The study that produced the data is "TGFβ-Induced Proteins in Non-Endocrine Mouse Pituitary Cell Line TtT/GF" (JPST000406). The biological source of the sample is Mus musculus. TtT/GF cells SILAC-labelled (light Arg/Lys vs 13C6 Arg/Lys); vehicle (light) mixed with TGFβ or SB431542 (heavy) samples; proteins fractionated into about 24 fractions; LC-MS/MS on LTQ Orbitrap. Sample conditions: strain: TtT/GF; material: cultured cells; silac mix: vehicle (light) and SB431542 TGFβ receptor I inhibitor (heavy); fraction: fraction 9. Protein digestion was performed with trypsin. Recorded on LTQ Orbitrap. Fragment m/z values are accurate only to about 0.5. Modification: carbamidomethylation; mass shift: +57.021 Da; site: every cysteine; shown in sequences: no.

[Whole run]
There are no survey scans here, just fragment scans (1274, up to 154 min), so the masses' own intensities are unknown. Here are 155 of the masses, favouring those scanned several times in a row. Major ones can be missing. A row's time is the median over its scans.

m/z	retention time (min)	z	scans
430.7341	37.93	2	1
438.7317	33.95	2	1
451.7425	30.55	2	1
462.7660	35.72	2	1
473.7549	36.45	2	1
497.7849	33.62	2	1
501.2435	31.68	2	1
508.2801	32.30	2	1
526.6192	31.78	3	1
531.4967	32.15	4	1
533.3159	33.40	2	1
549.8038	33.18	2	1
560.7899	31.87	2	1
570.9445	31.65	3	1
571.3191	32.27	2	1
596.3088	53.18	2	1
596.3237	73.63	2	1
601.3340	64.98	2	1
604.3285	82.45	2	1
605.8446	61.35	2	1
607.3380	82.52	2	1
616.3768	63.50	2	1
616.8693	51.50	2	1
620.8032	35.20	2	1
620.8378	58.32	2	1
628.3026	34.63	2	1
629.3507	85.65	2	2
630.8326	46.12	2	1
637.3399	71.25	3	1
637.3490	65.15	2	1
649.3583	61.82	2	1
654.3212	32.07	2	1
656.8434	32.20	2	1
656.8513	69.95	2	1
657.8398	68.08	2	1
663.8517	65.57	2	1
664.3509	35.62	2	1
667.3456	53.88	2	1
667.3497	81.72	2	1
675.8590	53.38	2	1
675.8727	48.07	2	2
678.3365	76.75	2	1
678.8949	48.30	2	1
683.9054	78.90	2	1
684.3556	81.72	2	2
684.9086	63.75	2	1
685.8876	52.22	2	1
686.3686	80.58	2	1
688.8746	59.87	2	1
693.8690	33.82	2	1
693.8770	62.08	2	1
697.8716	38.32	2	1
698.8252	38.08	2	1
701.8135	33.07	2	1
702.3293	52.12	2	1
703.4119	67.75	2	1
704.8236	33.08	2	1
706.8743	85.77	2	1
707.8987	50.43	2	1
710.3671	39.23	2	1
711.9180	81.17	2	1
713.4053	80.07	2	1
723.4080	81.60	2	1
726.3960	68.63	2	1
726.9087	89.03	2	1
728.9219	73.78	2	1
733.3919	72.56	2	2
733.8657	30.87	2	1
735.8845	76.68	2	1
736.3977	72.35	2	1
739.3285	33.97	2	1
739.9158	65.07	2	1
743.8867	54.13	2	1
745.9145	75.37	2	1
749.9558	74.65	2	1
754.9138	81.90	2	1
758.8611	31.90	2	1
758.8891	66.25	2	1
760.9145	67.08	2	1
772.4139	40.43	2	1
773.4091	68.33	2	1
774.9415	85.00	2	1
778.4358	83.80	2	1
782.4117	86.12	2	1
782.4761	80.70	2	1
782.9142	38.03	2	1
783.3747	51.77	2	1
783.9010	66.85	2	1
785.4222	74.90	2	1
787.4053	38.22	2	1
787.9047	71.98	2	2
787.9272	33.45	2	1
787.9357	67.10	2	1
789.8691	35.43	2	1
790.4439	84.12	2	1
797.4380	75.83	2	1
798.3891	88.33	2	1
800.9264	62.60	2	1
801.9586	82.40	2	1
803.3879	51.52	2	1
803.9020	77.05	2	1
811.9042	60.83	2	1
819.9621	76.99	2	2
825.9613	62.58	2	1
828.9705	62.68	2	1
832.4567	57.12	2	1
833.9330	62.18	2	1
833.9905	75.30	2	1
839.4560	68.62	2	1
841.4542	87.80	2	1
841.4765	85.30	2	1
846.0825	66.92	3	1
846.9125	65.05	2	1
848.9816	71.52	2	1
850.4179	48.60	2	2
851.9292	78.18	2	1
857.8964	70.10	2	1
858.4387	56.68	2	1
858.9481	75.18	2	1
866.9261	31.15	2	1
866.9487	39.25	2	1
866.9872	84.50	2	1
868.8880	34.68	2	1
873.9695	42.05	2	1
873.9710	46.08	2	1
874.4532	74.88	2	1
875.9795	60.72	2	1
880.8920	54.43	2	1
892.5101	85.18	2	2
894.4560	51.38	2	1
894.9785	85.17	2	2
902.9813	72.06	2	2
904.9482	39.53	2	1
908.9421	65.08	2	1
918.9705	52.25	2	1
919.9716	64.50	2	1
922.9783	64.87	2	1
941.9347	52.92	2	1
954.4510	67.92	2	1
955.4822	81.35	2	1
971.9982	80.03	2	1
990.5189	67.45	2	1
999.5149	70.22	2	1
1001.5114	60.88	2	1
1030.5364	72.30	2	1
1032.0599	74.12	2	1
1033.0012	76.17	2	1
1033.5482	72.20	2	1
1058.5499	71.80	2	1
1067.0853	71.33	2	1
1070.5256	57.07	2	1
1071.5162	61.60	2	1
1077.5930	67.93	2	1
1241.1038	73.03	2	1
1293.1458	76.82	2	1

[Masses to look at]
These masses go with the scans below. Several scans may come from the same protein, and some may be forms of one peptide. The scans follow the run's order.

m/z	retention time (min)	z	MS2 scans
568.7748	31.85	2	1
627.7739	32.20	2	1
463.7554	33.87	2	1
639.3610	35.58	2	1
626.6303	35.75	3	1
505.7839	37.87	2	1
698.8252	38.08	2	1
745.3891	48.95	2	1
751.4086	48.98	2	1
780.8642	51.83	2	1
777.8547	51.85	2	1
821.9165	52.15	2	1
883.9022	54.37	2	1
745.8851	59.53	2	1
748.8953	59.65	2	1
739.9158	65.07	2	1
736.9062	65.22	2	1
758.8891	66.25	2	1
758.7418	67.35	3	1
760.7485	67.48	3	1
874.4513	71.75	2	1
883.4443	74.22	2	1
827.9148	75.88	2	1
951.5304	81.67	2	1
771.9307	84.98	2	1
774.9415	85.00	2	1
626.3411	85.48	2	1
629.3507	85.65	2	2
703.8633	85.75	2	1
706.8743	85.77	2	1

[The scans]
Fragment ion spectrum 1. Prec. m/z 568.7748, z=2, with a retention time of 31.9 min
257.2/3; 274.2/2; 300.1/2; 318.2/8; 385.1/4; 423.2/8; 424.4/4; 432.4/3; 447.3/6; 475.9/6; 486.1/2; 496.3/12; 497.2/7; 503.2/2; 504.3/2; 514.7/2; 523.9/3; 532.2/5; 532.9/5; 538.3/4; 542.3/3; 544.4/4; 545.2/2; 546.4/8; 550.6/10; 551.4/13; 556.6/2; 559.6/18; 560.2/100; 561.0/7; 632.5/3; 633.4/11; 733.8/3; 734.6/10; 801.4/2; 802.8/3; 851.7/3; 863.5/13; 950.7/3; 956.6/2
Candidate: WSETSVEHR[Label:13C(6)] 99%
Source protein: Transmembrane 9 superfamily member 1 (Tm9sf1, Q9DBU0)
Fragment annotation:
parent-H2O²⁺: 560.2
y7: 863.5
y5: 633.4
y6: 734.6
y2: 318.2
y4: 546.4
y8²⁺: 475.9
y3: 447.3
y7²⁺: 432.4
b2-NH3: 257.2
y8: 950.7
b8: 956.6
b7-H2O: 801.4
b4: 504.3
b2: 274.2

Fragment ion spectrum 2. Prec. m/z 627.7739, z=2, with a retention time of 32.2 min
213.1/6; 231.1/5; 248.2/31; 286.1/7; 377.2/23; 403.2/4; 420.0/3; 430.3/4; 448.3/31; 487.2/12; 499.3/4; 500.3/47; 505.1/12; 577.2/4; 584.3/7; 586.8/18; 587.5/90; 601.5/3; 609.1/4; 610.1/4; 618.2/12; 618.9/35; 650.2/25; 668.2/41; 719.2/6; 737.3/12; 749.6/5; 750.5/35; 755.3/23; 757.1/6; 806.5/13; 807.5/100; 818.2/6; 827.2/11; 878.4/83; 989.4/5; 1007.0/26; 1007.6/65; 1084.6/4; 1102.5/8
Candidate: SCEAGYSPSYK[Label:13C(6)] 99%
Source protein: Cathepsin B (Ctsb, P10605)
Fragment annotation:
y7: 807.5
y5: 587.5
y8: 878.4
y9: 1007.6
y4: 500.3
b6: 668.2
y6: 750.5
parent-H2O²⁺: 618.9
b2: 248.2
b4: 448.3
b6-H2O: 650.2
b7: 755.3
b3: 377.2
b7-H2O: 737.3
b5: 505.1
b5-H2O: 487.2
b10: 1102.5
y10²⁺: 584.3
b2-NH3: 231.1
y3: 403.2
b4-H2O: 430.3
b10-H2O: 1084.6

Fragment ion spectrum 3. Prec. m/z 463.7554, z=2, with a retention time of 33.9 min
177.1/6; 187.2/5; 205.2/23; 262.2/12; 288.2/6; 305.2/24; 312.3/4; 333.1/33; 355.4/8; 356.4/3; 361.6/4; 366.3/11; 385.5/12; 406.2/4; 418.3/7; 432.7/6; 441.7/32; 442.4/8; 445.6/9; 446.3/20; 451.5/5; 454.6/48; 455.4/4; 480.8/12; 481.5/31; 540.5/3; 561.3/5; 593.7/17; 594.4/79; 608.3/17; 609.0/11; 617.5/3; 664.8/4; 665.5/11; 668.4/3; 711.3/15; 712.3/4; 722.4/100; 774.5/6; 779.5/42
Candidate: FGGALDAAAK[Label:13C(6)] 99%
Source protein: ATP-citrate synthase (Acly, Q91V92)
Fragment annotation:
y8: 722.4
y6: 594.4
parent-H2O²⁺: 454.6
y9: 779.5
b4 or y7²⁺: 333.1
y5: 481.5
a4: 305.2
b2: 205.2
b5: 446.3
b3: 262.2
y4: 366.3
y7: 665.5
a5: 418.3
b9: 774.5
a2: 177.1
b6: 561.3
b2-H2O: 187.2

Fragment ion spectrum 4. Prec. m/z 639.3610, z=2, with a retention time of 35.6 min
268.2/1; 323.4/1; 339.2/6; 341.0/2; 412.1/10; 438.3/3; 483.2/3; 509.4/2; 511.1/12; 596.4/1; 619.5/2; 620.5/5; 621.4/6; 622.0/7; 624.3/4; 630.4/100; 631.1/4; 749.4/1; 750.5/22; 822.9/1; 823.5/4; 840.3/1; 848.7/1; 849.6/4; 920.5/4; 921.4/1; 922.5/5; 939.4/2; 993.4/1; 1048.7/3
Candidate: QTQAVLQAVADK[Label:13C(6)] 99%
Source protein: A-kinase anchor protein 12 (Akap12, Q9WTQ5)
Fragment annotation:
parent-H2O²⁺: 630.4
y7: 750.5
b5-NH3: 511.1
b4-NH3: 412.1
y3: 339.2
b9-NH3: 922.5
y6-NH3: 620.5
y8: 849.6
b8-NH3: 823.5
b6-NH3: 624.3
y9: 920.5
y10: 1048.7
y4: 438.3
y5: 509.4
y2: 268.2
y9 isotope: 921.4

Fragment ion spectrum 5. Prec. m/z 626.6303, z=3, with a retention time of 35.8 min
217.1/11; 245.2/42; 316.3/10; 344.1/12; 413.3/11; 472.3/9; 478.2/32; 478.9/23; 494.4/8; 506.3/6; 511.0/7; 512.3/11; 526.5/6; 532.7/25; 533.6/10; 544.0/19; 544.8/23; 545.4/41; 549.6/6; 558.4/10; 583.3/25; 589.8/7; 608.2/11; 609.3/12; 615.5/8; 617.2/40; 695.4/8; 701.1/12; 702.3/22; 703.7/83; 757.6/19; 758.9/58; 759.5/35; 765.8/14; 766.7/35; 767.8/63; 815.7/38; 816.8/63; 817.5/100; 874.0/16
Candidate: MLVQCMQDQEHPSIR[Label:13C(6)] 99%
Source protein: Importin-5 (Ipo5, Q8BKC5)
Fragment annotation:
y13²⁺: 817.5
y11²⁺: 703.7
y12²⁺: 767.8
b2: 245.2
y13³⁺: 545.4
y4: 478.2
y14³⁺: 583.3
y14²⁺: 874.0
b3: 344.1
b11²⁺: 701.1
a2: 217.1
y12³⁺: 512.3
y9²⁺: 558.4
b4: 472.3
y5: 615.5
y8²⁺: 494.4
y12-H2O³⁺: 506.3

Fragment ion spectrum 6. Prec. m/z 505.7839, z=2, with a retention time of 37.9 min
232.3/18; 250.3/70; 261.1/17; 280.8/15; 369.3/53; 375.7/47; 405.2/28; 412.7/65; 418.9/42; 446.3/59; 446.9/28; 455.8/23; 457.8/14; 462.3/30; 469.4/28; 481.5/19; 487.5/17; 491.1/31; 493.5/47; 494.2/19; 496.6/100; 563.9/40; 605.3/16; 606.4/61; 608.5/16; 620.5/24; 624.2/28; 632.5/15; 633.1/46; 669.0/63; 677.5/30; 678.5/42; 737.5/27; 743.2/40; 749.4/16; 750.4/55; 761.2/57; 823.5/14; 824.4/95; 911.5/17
Candidate: VSFAGDAIPK[Label:13C(6)] 99%
Source protein: Filamin-B (Flnb, Q80X90)
Fragment annotation:
parent-H2O²⁺: 496.6
y8: 824.4
y2: 250.3
y8²⁺: 412.7
y6: 606.4
b8: 761.2
b5: 462.3
y7: 677.5
b4: 405.2
y2-H2O: 232.3
y9: 911.5

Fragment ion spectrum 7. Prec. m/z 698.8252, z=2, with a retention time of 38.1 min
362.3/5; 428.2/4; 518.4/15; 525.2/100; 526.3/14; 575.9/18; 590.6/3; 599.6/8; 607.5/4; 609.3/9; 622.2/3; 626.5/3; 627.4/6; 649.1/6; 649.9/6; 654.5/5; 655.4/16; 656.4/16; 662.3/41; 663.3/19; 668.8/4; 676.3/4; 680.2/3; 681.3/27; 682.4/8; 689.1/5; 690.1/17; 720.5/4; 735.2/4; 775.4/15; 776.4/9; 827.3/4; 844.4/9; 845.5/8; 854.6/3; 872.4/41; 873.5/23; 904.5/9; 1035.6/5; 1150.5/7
Candidate: VFDMELHPSCR[Label:13C(6)] 99%
Source protein: Procollagen C-endopeptidase enhancer 1 (Pcolce, Q61398)
Fragment annotation:
y4: 525.2
y5: 662.3
b7: 872.4
b7 isotope: 873.5
y5 isotope: 663.3
y9²⁺: 575.9
parent-H2O²⁺: 690.1
y6: 775.4
y8²⁺: 518.4
y4 isotope: 526.3
a7: 844.4
y6 isotope: 776.4
y7: 904.5
y9: 1150.5
y8: 1035.6
b3: 362.3
b6: 735.2
y3: 428.2
b5: 622.2

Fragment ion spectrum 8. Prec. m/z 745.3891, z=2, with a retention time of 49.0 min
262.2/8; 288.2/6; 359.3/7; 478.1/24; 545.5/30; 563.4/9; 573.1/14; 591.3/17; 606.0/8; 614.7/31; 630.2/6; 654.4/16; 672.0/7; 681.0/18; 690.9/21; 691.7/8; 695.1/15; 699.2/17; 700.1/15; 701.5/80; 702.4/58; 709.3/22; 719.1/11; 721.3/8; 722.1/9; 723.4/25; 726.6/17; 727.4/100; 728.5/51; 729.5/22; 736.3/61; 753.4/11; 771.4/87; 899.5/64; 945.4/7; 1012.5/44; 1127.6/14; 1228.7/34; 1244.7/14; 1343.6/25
Candidate: TCTDIKPEWLVK 99%
Source protein: ATP-dependent RNA helicase DHX15 (Dhx15, O35286)
Fragment annotation:
y6: 771.4
y7: 899.5
parent-H2O²⁺: 736.3
y8: 1012.5
y10: 1228.7
y10²⁺: 614.7
y4: 545.5
b11: 1343.6
b4: 478.1
b5: 591.3
y11²⁺: 695.1
y9: 1127.6
b5-H2O: 573.1
y6-H2O: 753.4
y10-H2O²⁺: 606.0
b2: 262.2
y3: 359.3
b8: 945.4

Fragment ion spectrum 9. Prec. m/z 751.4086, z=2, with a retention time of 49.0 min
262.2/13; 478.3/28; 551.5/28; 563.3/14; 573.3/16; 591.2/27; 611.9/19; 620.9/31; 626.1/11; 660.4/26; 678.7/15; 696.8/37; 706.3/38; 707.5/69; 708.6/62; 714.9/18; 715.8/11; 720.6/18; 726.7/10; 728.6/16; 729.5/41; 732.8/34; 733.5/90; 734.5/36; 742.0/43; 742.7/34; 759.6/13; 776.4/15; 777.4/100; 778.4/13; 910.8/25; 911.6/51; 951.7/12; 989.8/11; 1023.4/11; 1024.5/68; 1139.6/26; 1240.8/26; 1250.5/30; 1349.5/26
Relative to scan 8, this peptide measures about 12.04 Da heavier. Shared peaks include that scan's b2, b4 and b5. Moved by the same mass, divided by the ion's charge: scan 8's y7 to 911.6, y8 to 1024.5, y9 to 1139.6, y10 to 1240.8, y10²⁺ to 620.9.
Candidate: TCTDIK[Label:13C(6)]PEWLVK[Label:13C(6)] 99%
Source protein: ATP-dependent RNA helicase DHX15 (Dhx15, O35286)
Fragment annotation:
y6: 777.4
y8: 1024.5
y7: 911.6
parent-H2O²⁺: 742.0
y10²⁺: 620.9
b10: 1250.5
y4: 551.5
b4: 478.3
b5: 591.2
b11: 1349.5
y9: 1139.6
y10: 1240.8
y10-H2O²⁺: 611.9
b5-H2O: 573.3
a5: 563.3
b2: 262.2
y6 isotope: 778.4
b8: 951.7

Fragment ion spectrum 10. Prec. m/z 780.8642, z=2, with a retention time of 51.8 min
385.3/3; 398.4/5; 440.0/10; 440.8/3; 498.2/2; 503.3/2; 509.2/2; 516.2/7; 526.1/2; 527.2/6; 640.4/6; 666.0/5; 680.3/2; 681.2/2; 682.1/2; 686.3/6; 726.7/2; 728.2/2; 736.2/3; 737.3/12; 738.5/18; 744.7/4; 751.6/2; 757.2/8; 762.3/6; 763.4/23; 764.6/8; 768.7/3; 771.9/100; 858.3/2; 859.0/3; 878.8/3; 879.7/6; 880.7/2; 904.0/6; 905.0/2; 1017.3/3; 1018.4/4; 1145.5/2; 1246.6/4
Candidate: QWNNCAFLESSAK[Label:13C(6)] 99%
Source protein: Ras-related protein Rap-1b (Rap1b, Q99JI6)
Fragment annotation:
parent-H2O²⁺: 771.9
b6-NH3: 757.2
y6: 640.4
b5-NH3: 686.3
y5: 527.2
y4: 398.4
y9: 1018.4
y11: 1246.6
b8-NH3: 1017.3
y5-H2O: 509.2
b4-NH3: 526.1
b9-H2O: 1145.5

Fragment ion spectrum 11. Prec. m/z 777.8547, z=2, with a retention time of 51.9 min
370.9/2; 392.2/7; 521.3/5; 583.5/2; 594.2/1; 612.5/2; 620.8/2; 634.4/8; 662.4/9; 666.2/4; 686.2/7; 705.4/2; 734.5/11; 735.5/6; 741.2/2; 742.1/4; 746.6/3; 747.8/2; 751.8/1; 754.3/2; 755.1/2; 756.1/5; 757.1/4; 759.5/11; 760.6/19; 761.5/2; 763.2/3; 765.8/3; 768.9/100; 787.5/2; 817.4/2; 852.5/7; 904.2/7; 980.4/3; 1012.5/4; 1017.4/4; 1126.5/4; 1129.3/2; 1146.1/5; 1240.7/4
Relative to scan 10, this peptide measures about 6.02 Da lighter. Moved by the same mass: that scan's y4 to 392.2, y5 to 521.3, y6 to 634.4, y9 to 1012.5, y11 to 1240.7.
Candidate: QWNNCAFLESSAK 99%
Source protein: Ras-related protein Rap-1b (Rap1b, Q99JI6)
Fragment annotation:
parent-H2O²⁺: 768.9
y6: 634.4
b5-NH3: 686.2
y4: 392.2
y8: 852.5
y5: 521.3
y10: 1126.5
y9: 1012.5
y11: 1240.7
b8-NH3: 1017.4

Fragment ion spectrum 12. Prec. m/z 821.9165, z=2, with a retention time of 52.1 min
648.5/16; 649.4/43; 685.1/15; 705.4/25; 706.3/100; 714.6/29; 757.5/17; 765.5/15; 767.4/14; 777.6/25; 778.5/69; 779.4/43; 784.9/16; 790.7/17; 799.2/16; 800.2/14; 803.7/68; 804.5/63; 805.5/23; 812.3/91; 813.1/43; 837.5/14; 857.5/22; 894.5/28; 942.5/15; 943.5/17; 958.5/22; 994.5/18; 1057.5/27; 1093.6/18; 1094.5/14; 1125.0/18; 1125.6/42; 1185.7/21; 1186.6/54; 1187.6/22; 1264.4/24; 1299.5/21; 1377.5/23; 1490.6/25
Candidate: TSESLCQNNMVILK[Label:13C(6)] 60%
Source protein: Exportin-1 (Xpo1, Q6P5F9), if the peptide is right
Fragment annotation:
y9: 1125.6
b13: 1490.6
y6-H2O: 705.4
b11: 1264.4
b12: 1377.5
y7: 837.5

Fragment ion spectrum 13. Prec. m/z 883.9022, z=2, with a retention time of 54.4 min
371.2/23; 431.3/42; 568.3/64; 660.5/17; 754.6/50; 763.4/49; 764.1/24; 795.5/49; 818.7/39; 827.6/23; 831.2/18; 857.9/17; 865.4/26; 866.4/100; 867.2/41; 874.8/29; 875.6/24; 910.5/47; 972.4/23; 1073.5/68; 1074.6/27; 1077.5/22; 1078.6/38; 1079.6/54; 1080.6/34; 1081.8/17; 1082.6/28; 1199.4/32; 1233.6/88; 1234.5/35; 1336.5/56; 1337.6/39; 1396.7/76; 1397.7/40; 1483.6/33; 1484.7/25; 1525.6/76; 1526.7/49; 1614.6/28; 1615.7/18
Candidate: IQEYCYDNIHFMK[Label:13C(6)] 99%
Source protein: eIF5-mimic protein 2 (Bzw1, Q9CQC6)
Fragment annotation:
y9: 1233.6
y10: 1396.7
y11: 1525.6
y8: 1073.5
y4: 568.3
b10: 1336.5
y11²⁺: 763.4
y11 isotope: 1526.7
y6: 795.5
y7: 910.5
y3: 431.3
y10 isotope: 1397.7
b10 isotope: 1337.6
y9 isotope: 1234.5
b11: 1483.6
b9: 1199.4
parent-H2O²⁺: 874.8
b12: 1614.6
y8 isotope: 1074.6
b11 isotope: 1484.7
b3: 371.2
y12²⁺: 827.6
b7: 972.4
b12 isotope: 1615.7

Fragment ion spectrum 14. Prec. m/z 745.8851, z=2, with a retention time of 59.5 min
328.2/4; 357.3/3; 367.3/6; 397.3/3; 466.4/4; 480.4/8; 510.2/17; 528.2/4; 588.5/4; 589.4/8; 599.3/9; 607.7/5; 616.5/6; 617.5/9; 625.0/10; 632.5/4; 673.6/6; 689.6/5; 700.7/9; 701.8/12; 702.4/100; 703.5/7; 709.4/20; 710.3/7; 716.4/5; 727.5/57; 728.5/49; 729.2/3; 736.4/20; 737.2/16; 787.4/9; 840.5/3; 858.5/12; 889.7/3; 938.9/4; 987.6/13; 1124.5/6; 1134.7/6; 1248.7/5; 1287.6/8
Candidate: LENFEAAVHLYGK 99%
Source protein: Small glutamine-rich tetratricopeptide repeat-containing protein alpha (Sgta, Q8BJU0)
Fragment annotation:
parent-H2O²⁺: 737.2
y9: 987.6
y8: 858.5
y11²⁺: 625.0
y5-H2O: 599.3
y7: 787.4
y5: 617.5
y4: 480.4
b11: 1287.6
y3: 367.3
b10: 1124.5
y10: 1134.7
y6: 716.4
y11: 1248.7
y12²⁺: 689.6
y8-H2O: 840.5
b3: 357.3

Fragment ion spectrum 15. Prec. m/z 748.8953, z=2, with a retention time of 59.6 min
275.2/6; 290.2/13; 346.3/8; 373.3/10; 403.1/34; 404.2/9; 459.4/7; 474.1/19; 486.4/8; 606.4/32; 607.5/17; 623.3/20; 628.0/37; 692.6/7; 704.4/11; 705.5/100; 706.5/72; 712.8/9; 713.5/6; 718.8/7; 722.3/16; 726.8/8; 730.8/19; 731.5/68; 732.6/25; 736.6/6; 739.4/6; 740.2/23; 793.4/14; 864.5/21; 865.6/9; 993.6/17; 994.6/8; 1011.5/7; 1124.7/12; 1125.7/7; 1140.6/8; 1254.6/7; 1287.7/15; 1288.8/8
Compared with scan 14, the neutral mass is about 6.02 Da heavier. Shared peaks include scan 14's b10 and b11. Moved by the same mass: scan 14's y3 to 373.3, y4 to 486.4, y5 to 623.3, y7 to 793.4, y8 to 864.5.
Candidate: LENFEAAVHLYGK[Label:13C(6)] 99%
Source protein: Small glutamine-rich tetratricopeptide repeat-containing protein alpha (Sgta, Q8BJU0)
Fragment annotation:
y11²⁺: 628.0
y5-NH3: 606.4
parent-H2O²⁺: 740.2
y8: 864.5
y5: 623.3
y9: 993.6
b11: 1287.7
y7: 793.4
b10: 1124.7
b6: 704.4
y3: 373.3
y8 isotope: 865.6
y4: 486.4
y9 isotope: 994.6
y10: 1140.6
b11 isotope: 1288.8
b9: 1011.5
y12²⁺: 692.6
b10 isotope: 1125.7

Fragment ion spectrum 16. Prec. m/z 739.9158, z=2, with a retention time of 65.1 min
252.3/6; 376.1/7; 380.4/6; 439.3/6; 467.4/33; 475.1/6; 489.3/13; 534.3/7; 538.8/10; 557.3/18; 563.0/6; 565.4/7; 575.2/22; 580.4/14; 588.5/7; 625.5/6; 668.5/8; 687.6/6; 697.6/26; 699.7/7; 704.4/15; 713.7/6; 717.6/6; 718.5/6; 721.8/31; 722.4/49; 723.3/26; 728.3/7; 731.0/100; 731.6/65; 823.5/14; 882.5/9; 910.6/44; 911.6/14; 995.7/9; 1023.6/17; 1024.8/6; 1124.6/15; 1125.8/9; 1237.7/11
Candidate: QLLTLSNELSQAR[Label:13C(6)] 99%
Source protein: Ezrin (Ezr, P26040)
Fragment annotation:
parent-H2O²⁺: 731.0
y8: 910.6
y4: 467.4
y9: 1023.6
y10: 1124.6
y7: 823.5
y5: 580.4
y8 isotope: 911.6
y11: 1237.7
b8-NH3: 882.5
y10 isotope: 1125.8
b9-NH3: 995.7
y10²⁺: 563.0
y2: 252.3
y9 isotope: 1024.8
b4-NH3: 439.3
y3: 380.4

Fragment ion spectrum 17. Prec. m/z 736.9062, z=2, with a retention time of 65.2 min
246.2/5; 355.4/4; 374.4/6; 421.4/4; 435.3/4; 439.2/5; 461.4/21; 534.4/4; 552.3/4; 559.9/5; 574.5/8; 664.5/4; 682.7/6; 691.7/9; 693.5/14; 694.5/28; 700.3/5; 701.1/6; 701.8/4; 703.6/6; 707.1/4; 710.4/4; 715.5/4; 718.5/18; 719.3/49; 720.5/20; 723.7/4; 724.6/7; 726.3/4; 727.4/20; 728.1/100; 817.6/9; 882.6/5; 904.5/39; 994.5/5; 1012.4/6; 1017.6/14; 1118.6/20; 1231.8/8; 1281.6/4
Relative to scan 16, the neutral mass is about 6.02 Da lighter. Moved by the same mass: scan 16's y2 to 246.2, y3 to 374.4, y4 to 461.4, y5 to 574.5, y7 to 817.6.
Candidate: QLLTLSNELSQAR 99%
Source protein: Ezrin (Ezr, P26040)
Fragment annotation:
parent-H2O²⁺: 728.1
y8: 904.5
y4: 461.4
y10: 1118.6
y9: 1017.6
y7: 817.6
y11: 1231.8
y5: 574.5
y3: 374.4
y6: 703.6
y10²⁺: 559.9
b8-NH3: 882.6
b9-H2O: 994.5
y2: 246.2
b3: 355.4
b5-NH3: 552.3

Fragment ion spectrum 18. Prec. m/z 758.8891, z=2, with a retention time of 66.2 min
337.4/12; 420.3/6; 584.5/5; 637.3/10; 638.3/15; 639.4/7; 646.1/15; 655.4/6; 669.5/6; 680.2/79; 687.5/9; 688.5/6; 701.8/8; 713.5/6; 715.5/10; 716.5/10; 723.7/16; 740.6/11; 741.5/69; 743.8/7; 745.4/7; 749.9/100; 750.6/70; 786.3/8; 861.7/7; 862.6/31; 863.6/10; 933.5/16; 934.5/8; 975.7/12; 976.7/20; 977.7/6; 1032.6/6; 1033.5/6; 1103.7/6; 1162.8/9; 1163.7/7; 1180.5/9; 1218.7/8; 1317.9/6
Candidate: QAVDQISSGFFSPK[Label:13C(6)] 99%
Source protein: Glycogen phosphorylase, brain form (Pygb, Q8CI94)
Fragment annotation:
parent-H2O²⁺: 749.9
y8: 862.6
b6-NH3: 638.3
y9: 975.7
y3: 337.4
y8 isotope: 863.6
b11-H2O: 1162.8
y11: 1218.7
b6-NH3 isotope: 639.4
b10: 1033.5
y12: 1317.9
y10: 1103.7
b6: 655.4

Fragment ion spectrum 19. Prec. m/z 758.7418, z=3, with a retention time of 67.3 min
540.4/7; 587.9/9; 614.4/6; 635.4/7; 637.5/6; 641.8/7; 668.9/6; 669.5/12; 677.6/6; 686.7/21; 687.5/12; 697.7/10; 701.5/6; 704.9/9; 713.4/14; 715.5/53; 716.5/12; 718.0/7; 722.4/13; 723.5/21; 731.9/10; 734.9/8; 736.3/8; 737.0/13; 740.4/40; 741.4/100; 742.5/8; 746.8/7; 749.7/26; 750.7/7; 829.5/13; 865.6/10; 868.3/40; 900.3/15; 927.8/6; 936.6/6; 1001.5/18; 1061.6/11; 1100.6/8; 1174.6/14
Candidate: ALAFHPVEPVLVTASEDHTLK 99%
Source protein: Striatin-3 (Strn3, Q9ERG2)
Fragment annotation:
y16²⁺: 868.3
b14²⁺: 723.5
y9: 1001.5
y8: 900.3
b11: 1174.6
y7: 829.5
b10: 1061.6
y19³⁺: 697.7
b8: 865.6
b11²⁺: 587.9
y10: 1100.6
b7: 736.3
b5: 540.4
y17²⁺: 936.6
y17-H2O²⁺: 927.8

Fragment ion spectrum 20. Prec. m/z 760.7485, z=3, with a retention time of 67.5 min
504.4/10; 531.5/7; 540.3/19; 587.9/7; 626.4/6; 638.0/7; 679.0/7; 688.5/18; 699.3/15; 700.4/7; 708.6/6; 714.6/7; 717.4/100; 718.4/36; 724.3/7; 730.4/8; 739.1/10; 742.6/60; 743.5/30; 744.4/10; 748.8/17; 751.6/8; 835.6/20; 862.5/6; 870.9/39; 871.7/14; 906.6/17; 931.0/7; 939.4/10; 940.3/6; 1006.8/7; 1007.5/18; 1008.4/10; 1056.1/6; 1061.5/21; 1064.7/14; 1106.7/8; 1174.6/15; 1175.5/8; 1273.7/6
Against scan 19, this peptide measures about 6.02 Da heavier. Recurring here: scan 19's b5, b10, b11 and b11²⁺. Shifted by that mass, divided by the ion's charge: that scan's y7 to 835.6, y8 to 906.6, y9 to 1007.5, y10 to 1106.7, y16²⁺ to 870.9.
Candidate: ALAFHPVEPVLVTASEDHTLK[Label:13C(6)] 99%
Source protein: Striatin-3 (Strn3, Q9ERG2)
Fragment annotation:
y16²⁺: 870.9
b10: 1061.5
y7: 835.6
b5: 540.3
y9: 1007.5
y8: 906.6
b11: 1174.6
b20²⁺: 1064.7
y4: 504.4
y17²⁺: 939.4
y9 isotope: 1008.4
y10: 1106.7
y6-H2O: 730.4
b11 isotope: 1175.5
b10²⁺: 531.5
b14-H2O²⁺: 714.6
b11²⁺: 587.9
b13-H2O²⁺: 679.0
b12: 1273.7

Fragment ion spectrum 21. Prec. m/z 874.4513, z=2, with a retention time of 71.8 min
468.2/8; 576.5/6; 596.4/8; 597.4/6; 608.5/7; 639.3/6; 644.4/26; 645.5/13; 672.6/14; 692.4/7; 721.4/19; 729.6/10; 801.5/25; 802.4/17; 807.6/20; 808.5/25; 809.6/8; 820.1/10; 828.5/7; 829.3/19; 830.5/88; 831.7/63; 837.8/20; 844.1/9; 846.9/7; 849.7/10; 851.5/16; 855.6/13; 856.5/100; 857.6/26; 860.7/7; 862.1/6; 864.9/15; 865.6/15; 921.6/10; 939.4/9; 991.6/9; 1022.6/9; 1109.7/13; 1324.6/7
Candidate: FTAGDFSTTVIQNVNK[Label:13C(6)] 90%
Source protein: V-type proton ATPase subunit D (Atp6v1d, P57746)
Fragment annotation:
y6: 721.4
parent-H2O²⁺: 865.6
y10: 1109.7
y8: 921.6
y9: 1022.6
y5: 608.5
b6: 639.3

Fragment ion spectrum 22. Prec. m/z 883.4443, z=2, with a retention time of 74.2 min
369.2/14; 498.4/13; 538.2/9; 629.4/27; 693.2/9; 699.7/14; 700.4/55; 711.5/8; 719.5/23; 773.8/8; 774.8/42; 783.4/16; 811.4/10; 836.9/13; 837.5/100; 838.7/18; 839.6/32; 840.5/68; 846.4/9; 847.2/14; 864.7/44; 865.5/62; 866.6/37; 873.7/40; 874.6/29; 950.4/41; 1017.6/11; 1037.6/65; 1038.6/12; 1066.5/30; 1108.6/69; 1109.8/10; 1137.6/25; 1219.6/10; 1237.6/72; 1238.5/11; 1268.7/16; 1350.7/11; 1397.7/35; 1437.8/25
Candidate: SLQSLEASLHAMESTR[Label:13C(6)] 99%
Source protein: Structural maintenance of chromosomes protein 3 (Smc3, Q9CW03)
Fragment annotation:
y7: 837.5
y11: 1237.6
y10: 1108.6
y9: 1037.6
y6: 700.4
y8: 950.4
b13: 1397.7
b10: 1066.5
y5: 629.4
y13: 1437.8
b11: 1137.6
y13²⁺: 719.5
y7 isotope: 838.7
b12: 1268.7
y14²⁺: 783.4
b13²⁺: 699.7
y3: 369.2
y4: 498.4
y9 isotope: 1038.6
y11 isotope: 1238.5
y12: 1350.7
y10 isotope: 1109.8
y11-H2O: 1219.6
b7-H2O: 711.5

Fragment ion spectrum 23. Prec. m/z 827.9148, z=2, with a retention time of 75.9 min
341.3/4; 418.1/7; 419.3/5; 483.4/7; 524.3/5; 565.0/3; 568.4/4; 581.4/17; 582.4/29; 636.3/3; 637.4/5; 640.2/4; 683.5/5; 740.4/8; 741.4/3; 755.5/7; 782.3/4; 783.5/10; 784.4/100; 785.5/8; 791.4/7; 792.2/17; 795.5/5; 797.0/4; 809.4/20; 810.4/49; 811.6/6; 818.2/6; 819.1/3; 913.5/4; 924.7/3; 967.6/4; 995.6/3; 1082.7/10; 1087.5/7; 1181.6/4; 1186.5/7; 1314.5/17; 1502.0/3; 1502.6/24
Candidate: YFYVSAEQVVQGMK[Label:13C(6)] 99%
Source protein: Thioredoxin domain-containing protein 12 (Txndc12, Q9CQU0)
Fragment annotation:
y11-H2O²⁺: 582.4
b13: 1502.6
b11: 1314.5
y10: 1082.7
b10: 1186.5
b9: 1087.5
y7: 795.5
y3: 341.3
y5: 568.4
y11: 1181.6
y9: 995.6

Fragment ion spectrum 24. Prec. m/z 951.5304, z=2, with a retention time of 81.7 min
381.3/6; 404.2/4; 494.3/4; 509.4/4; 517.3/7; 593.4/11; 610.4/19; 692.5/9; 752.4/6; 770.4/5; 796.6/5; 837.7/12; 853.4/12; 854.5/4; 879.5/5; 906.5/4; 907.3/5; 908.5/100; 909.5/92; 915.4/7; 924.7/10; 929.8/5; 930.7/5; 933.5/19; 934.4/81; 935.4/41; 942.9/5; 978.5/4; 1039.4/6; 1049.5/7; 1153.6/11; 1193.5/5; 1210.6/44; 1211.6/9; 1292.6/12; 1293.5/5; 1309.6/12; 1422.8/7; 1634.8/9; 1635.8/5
Candidate: VPVIALVGNDAGWTQISR[Label:13C(6)] 99%
Source protein: 2-hydroxyacyl-CoA lyase 2 (Ilvbl, Q8BU33)
Fragment annotation:
y11: 1210.6
y5: 610.4
b13: 1292.6
y7: 853.4
y12: 1309.6
b6: 593.4
y10: 1153.6
y8: 924.7
b16: 1634.8
b7: 692.5
y11 isotope: 1211.6
b11: 1049.5
y13: 1422.8
y9: 1039.4
b13 isotope: 1293.5
y11-NH3: 1193.5
b16 isotope: 1635.8
y7 isotope: 854.5
y8-H2O: 906.5
b10: 978.5
y4: 509.4

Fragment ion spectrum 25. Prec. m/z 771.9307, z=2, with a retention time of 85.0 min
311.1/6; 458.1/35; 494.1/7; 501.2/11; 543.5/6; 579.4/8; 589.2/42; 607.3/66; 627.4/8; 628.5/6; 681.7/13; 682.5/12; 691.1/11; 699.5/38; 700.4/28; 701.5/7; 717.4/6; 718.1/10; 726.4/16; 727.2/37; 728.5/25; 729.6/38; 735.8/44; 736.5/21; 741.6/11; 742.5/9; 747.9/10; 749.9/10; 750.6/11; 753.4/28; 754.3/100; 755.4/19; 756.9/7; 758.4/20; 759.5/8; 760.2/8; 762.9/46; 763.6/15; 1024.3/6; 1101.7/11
Candidate: NPMVETLGTVLQLK 90%
Source protein: Tyrosine-protein phosphatase non-receptor type 11 (Ptpn11, P35235)
Fragment annotation:
parent-H2O²⁺: 762.9
y7: 758.4
y4: 501.2
y10: 1101.7
y7 isotope: 759.5
b10-H2O: 1024.3

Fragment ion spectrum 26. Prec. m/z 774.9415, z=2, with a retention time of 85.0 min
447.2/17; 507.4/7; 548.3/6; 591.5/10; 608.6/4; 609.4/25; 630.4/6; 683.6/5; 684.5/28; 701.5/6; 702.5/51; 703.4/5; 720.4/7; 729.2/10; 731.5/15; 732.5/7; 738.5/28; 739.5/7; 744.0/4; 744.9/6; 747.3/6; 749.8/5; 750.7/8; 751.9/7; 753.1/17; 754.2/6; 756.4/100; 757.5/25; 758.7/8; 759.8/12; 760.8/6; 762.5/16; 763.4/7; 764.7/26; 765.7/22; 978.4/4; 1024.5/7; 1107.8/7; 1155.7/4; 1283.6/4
Against scan 25, the neutral mass is about 6.02 Da heavier. Shifted by that mass: that scan's y4 to 507.4, y7 to 764.7, y10 to 1107.8.
Candidate: NPMVETLGTVLQLK[Label:13C(6)] 75%
Source protein: Tyrosine-protein phosphatase non-receptor type 11 (Ptpn11, P35235), if the peptide is right
Fragment annotation:
y7: 764.7
y10: 1107.8
b10-H2O: 1024.5
y4: 507.4
b11: 1155.7
b12: 1283.6

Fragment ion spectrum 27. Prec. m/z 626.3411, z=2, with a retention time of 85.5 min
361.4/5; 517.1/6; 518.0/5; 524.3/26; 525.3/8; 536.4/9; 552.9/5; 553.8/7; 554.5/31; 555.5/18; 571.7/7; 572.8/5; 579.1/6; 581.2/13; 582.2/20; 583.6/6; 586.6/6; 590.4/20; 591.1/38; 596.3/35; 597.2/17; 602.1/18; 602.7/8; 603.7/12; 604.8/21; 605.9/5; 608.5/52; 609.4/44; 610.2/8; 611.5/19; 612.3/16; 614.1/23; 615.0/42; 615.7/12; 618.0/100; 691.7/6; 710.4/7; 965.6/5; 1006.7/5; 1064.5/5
Candidate: TSVVDLLYWR 90%
Source protein: Reticulon-4 (Rtn4, Q99P72)
Fragment annotation:
y3: 524.3
y3 isotope: 525.3
b7-H2O: 710.4
y2: 361.4

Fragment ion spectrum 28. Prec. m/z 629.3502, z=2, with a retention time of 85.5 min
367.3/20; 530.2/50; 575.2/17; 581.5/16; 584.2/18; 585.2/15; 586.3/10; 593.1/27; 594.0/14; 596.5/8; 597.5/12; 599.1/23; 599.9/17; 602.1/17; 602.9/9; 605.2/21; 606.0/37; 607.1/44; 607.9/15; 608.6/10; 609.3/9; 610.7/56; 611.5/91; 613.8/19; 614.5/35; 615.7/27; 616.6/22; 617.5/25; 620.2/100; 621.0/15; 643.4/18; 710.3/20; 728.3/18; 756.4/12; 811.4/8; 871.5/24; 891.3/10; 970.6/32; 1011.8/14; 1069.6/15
Candidate: TSVVDLLYWR[Label:13C(6)] 99%
Source protein: Reticulon-4 (Rtn4, Q99P72)
Fragment annotation:
parent-H2O²⁺: 620.2
y3: 530.2
y7: 970.6
y6: 871.5
y2: 367.3
b7: 728.3
y4: 643.4
y8: 1069.6
y5: 756.4

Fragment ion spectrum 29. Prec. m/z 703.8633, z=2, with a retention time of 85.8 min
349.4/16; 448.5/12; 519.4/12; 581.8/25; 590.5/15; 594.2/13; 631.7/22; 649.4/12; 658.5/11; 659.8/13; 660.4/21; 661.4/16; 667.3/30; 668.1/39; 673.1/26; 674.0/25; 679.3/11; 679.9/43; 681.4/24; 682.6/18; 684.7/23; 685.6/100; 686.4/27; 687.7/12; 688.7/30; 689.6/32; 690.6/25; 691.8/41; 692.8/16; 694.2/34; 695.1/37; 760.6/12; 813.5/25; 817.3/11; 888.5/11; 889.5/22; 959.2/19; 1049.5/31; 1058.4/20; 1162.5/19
Candidate: MLLCEAVAAVMAK 99%
Source protein: Arginine--tRNA ligase, cytoplasmic (Rars1, Q9D0I9)
Fragment annotation:
parent-H2O²⁺: 695.1
y7: 689.6
y10: 1049.5
y11²⁺: 581.8
y9: 889.5
b10: 1058.4
y11: 1162.5
b9: 959.2
y3: 349.4
y6: 590.5
y5: 519.4
y8: 760.6
b7: 817.3
b8: 888.5

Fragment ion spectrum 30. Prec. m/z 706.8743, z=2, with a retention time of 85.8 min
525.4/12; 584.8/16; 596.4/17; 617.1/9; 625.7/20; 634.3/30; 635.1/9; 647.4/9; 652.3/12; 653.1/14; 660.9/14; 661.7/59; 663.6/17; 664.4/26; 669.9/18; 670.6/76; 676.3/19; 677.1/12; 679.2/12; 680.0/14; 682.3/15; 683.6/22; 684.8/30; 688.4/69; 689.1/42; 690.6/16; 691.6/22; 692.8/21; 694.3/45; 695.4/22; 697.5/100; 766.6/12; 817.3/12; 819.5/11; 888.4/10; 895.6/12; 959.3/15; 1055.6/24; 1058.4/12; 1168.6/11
Relative to scan 29, this peptide measures about 6.02 Da heavier. Shared peaks include scan 29's b7, b8 and b10. Shifted by that mass: that scan's y5 to 525.4, y6 to 596.4, y8 to 766.6, y9 to 895.6, y10 to 1055.6.
Candidate: MLLCEAVAAVMAK[Label:13C(6)] 99%
Source protein: Arginine--tRNA ligase, cytoplasmic (Rars1, Q9D0I9)
Fragment annotation:
parent-H2O²⁺: 697.5
y10: 1055.6
y6: 596.4
y11²⁺: 584.8
y9: 895.6
y5: 525.4
b10: 1058.4
b7: 817.3
y8: 766.6
y11: 1168.6
b8: 888.4
b5: 647.4

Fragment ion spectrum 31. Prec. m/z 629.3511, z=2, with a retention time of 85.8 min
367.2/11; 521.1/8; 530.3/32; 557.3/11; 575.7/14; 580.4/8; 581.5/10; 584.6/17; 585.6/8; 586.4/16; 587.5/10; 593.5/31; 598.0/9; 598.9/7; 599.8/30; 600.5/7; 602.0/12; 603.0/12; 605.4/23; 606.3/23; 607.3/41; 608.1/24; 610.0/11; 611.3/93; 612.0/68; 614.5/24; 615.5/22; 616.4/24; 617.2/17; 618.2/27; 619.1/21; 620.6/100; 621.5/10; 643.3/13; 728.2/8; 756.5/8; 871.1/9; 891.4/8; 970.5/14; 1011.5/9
Same precursor as scan 28 and at about the same time. The peaks in common include scan 28's b7, y2, y3, y4, y5 and y7.
Candidate: TSVVDLLYWR[Label:13C(6)] 99%
Source protein: Reticulon-4 (Rtn4, Q99P72)
Fragment annotation:
parent-H2O²⁺: 620.6
y3: 530.3
y7: 970.5
y4: 643.3
y2: 367.2
b8: 891.4
y5: 756.5
b7: 728.2

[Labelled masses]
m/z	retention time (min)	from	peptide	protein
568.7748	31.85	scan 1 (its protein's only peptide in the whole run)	WSETSVEHR[Label:13C(6)]	Tm9sf1 (rests on one peptide)
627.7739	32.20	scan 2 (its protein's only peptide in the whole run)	SCEAGYSPSYK[Label:13C(6)]	Ctsb (rests on one peptide)
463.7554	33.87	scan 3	FGGALDAAAK[Label:13C(6)]	Acly
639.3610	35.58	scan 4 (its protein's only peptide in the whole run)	QTQAVLQAVADK[Label:13C(6)]	Akap12 (rests on one peptide)
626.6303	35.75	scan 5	MLVQCMQDQEHPSIR[Label:13C(6)]	Ipo5
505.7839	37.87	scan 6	VSFAGDAIPK[Label:13C(6)]	Flnb
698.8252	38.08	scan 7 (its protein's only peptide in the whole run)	VFDMELHPSCR[Label:13C(6)]	Pcolce (rests on one peptide)
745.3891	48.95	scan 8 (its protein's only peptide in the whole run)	TCTDIKPEWLVK	Dhx15 (rests on one peptide)
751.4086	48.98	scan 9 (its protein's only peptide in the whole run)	TCTDIK[Label:13C(6)]PEWLVK[Label:13C(6)]	Dhx15 (rests on one peptide)
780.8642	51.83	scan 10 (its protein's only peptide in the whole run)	QWNNCAFLESSAK[Label:13C(6)]	Rap1b (rests on one peptide)
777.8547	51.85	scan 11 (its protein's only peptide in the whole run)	QWNNCAFLESSAK	Rap1b (rests on one peptide)
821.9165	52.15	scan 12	TSESLCQNNMVILK[Label:13C(6)] (uncertain)	Xpo1, if the peptide is right
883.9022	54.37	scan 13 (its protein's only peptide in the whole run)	IQEYCYDNIHFMK[Label:13C(6)]	Bzw1 (rests on one peptide)
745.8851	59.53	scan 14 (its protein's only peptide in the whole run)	LENFEAAVHLYGK	Sgta (rests on one peptide)
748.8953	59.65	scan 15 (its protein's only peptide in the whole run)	LENFEAAVHLYGK[Label:13C(6)]	Sgta (rests on one peptide)
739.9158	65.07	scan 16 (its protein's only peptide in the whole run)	QLLTLSNELSQAR[Label:13C(6)]	Ezr (rests on one peptide)
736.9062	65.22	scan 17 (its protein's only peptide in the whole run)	QLLTLSNELSQAR	Ezr (rests on one peptide)
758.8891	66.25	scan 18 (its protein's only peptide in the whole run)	QAVDQISSGFFSPK[Label:13C(6)]	Pygb (rests on one peptide)
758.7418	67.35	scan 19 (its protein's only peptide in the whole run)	ALAFHPVEPVLVTASEDHTLK	Strn3 (rests on one peptide)
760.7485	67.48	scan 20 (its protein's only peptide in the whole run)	ALAFHPVEPVLVTASEDHTLK[Label:13C(6)]	Strn3 (rests on one peptide)
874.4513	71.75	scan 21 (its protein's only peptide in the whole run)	FTAGDFSTTVIQNVNK[Label:13C(6)]	Atp6v1d (rests on one peptide)
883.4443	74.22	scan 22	SLQSLEASLHAMESTR[Label:13C(6)]	Smc3
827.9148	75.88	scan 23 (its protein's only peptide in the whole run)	YFYVSAEQVVQGMK[Label:13C(6)]	Txndc12 (rests on one peptide)
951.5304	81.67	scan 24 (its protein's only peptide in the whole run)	VPVIALVGNDAGWTQISR[Label:13C(6)]	Ilvbl (rests on one peptide)
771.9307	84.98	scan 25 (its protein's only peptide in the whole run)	NPMVETLGTVLQLK	Ptpn11 (rests on one peptide)
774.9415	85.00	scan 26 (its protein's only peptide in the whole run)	NPMVETLGTVLQLK[Label:13C(6)] (uncertain)	Ptpn11, if the peptide is right (rests on one peptide)
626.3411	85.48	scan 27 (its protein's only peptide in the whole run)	TSVVDLLYWR	Rtn4 (rests on one peptide)
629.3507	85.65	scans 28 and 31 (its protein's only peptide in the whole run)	TSVVDLLYWR[Label:13C(6)]	Rtn4 (rests on one peptide)
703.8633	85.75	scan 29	MLLCEAVAAVMAK	Rars1
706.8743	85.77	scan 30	MLLCEAVAAVMAK[Label:13C(6)]	Rars1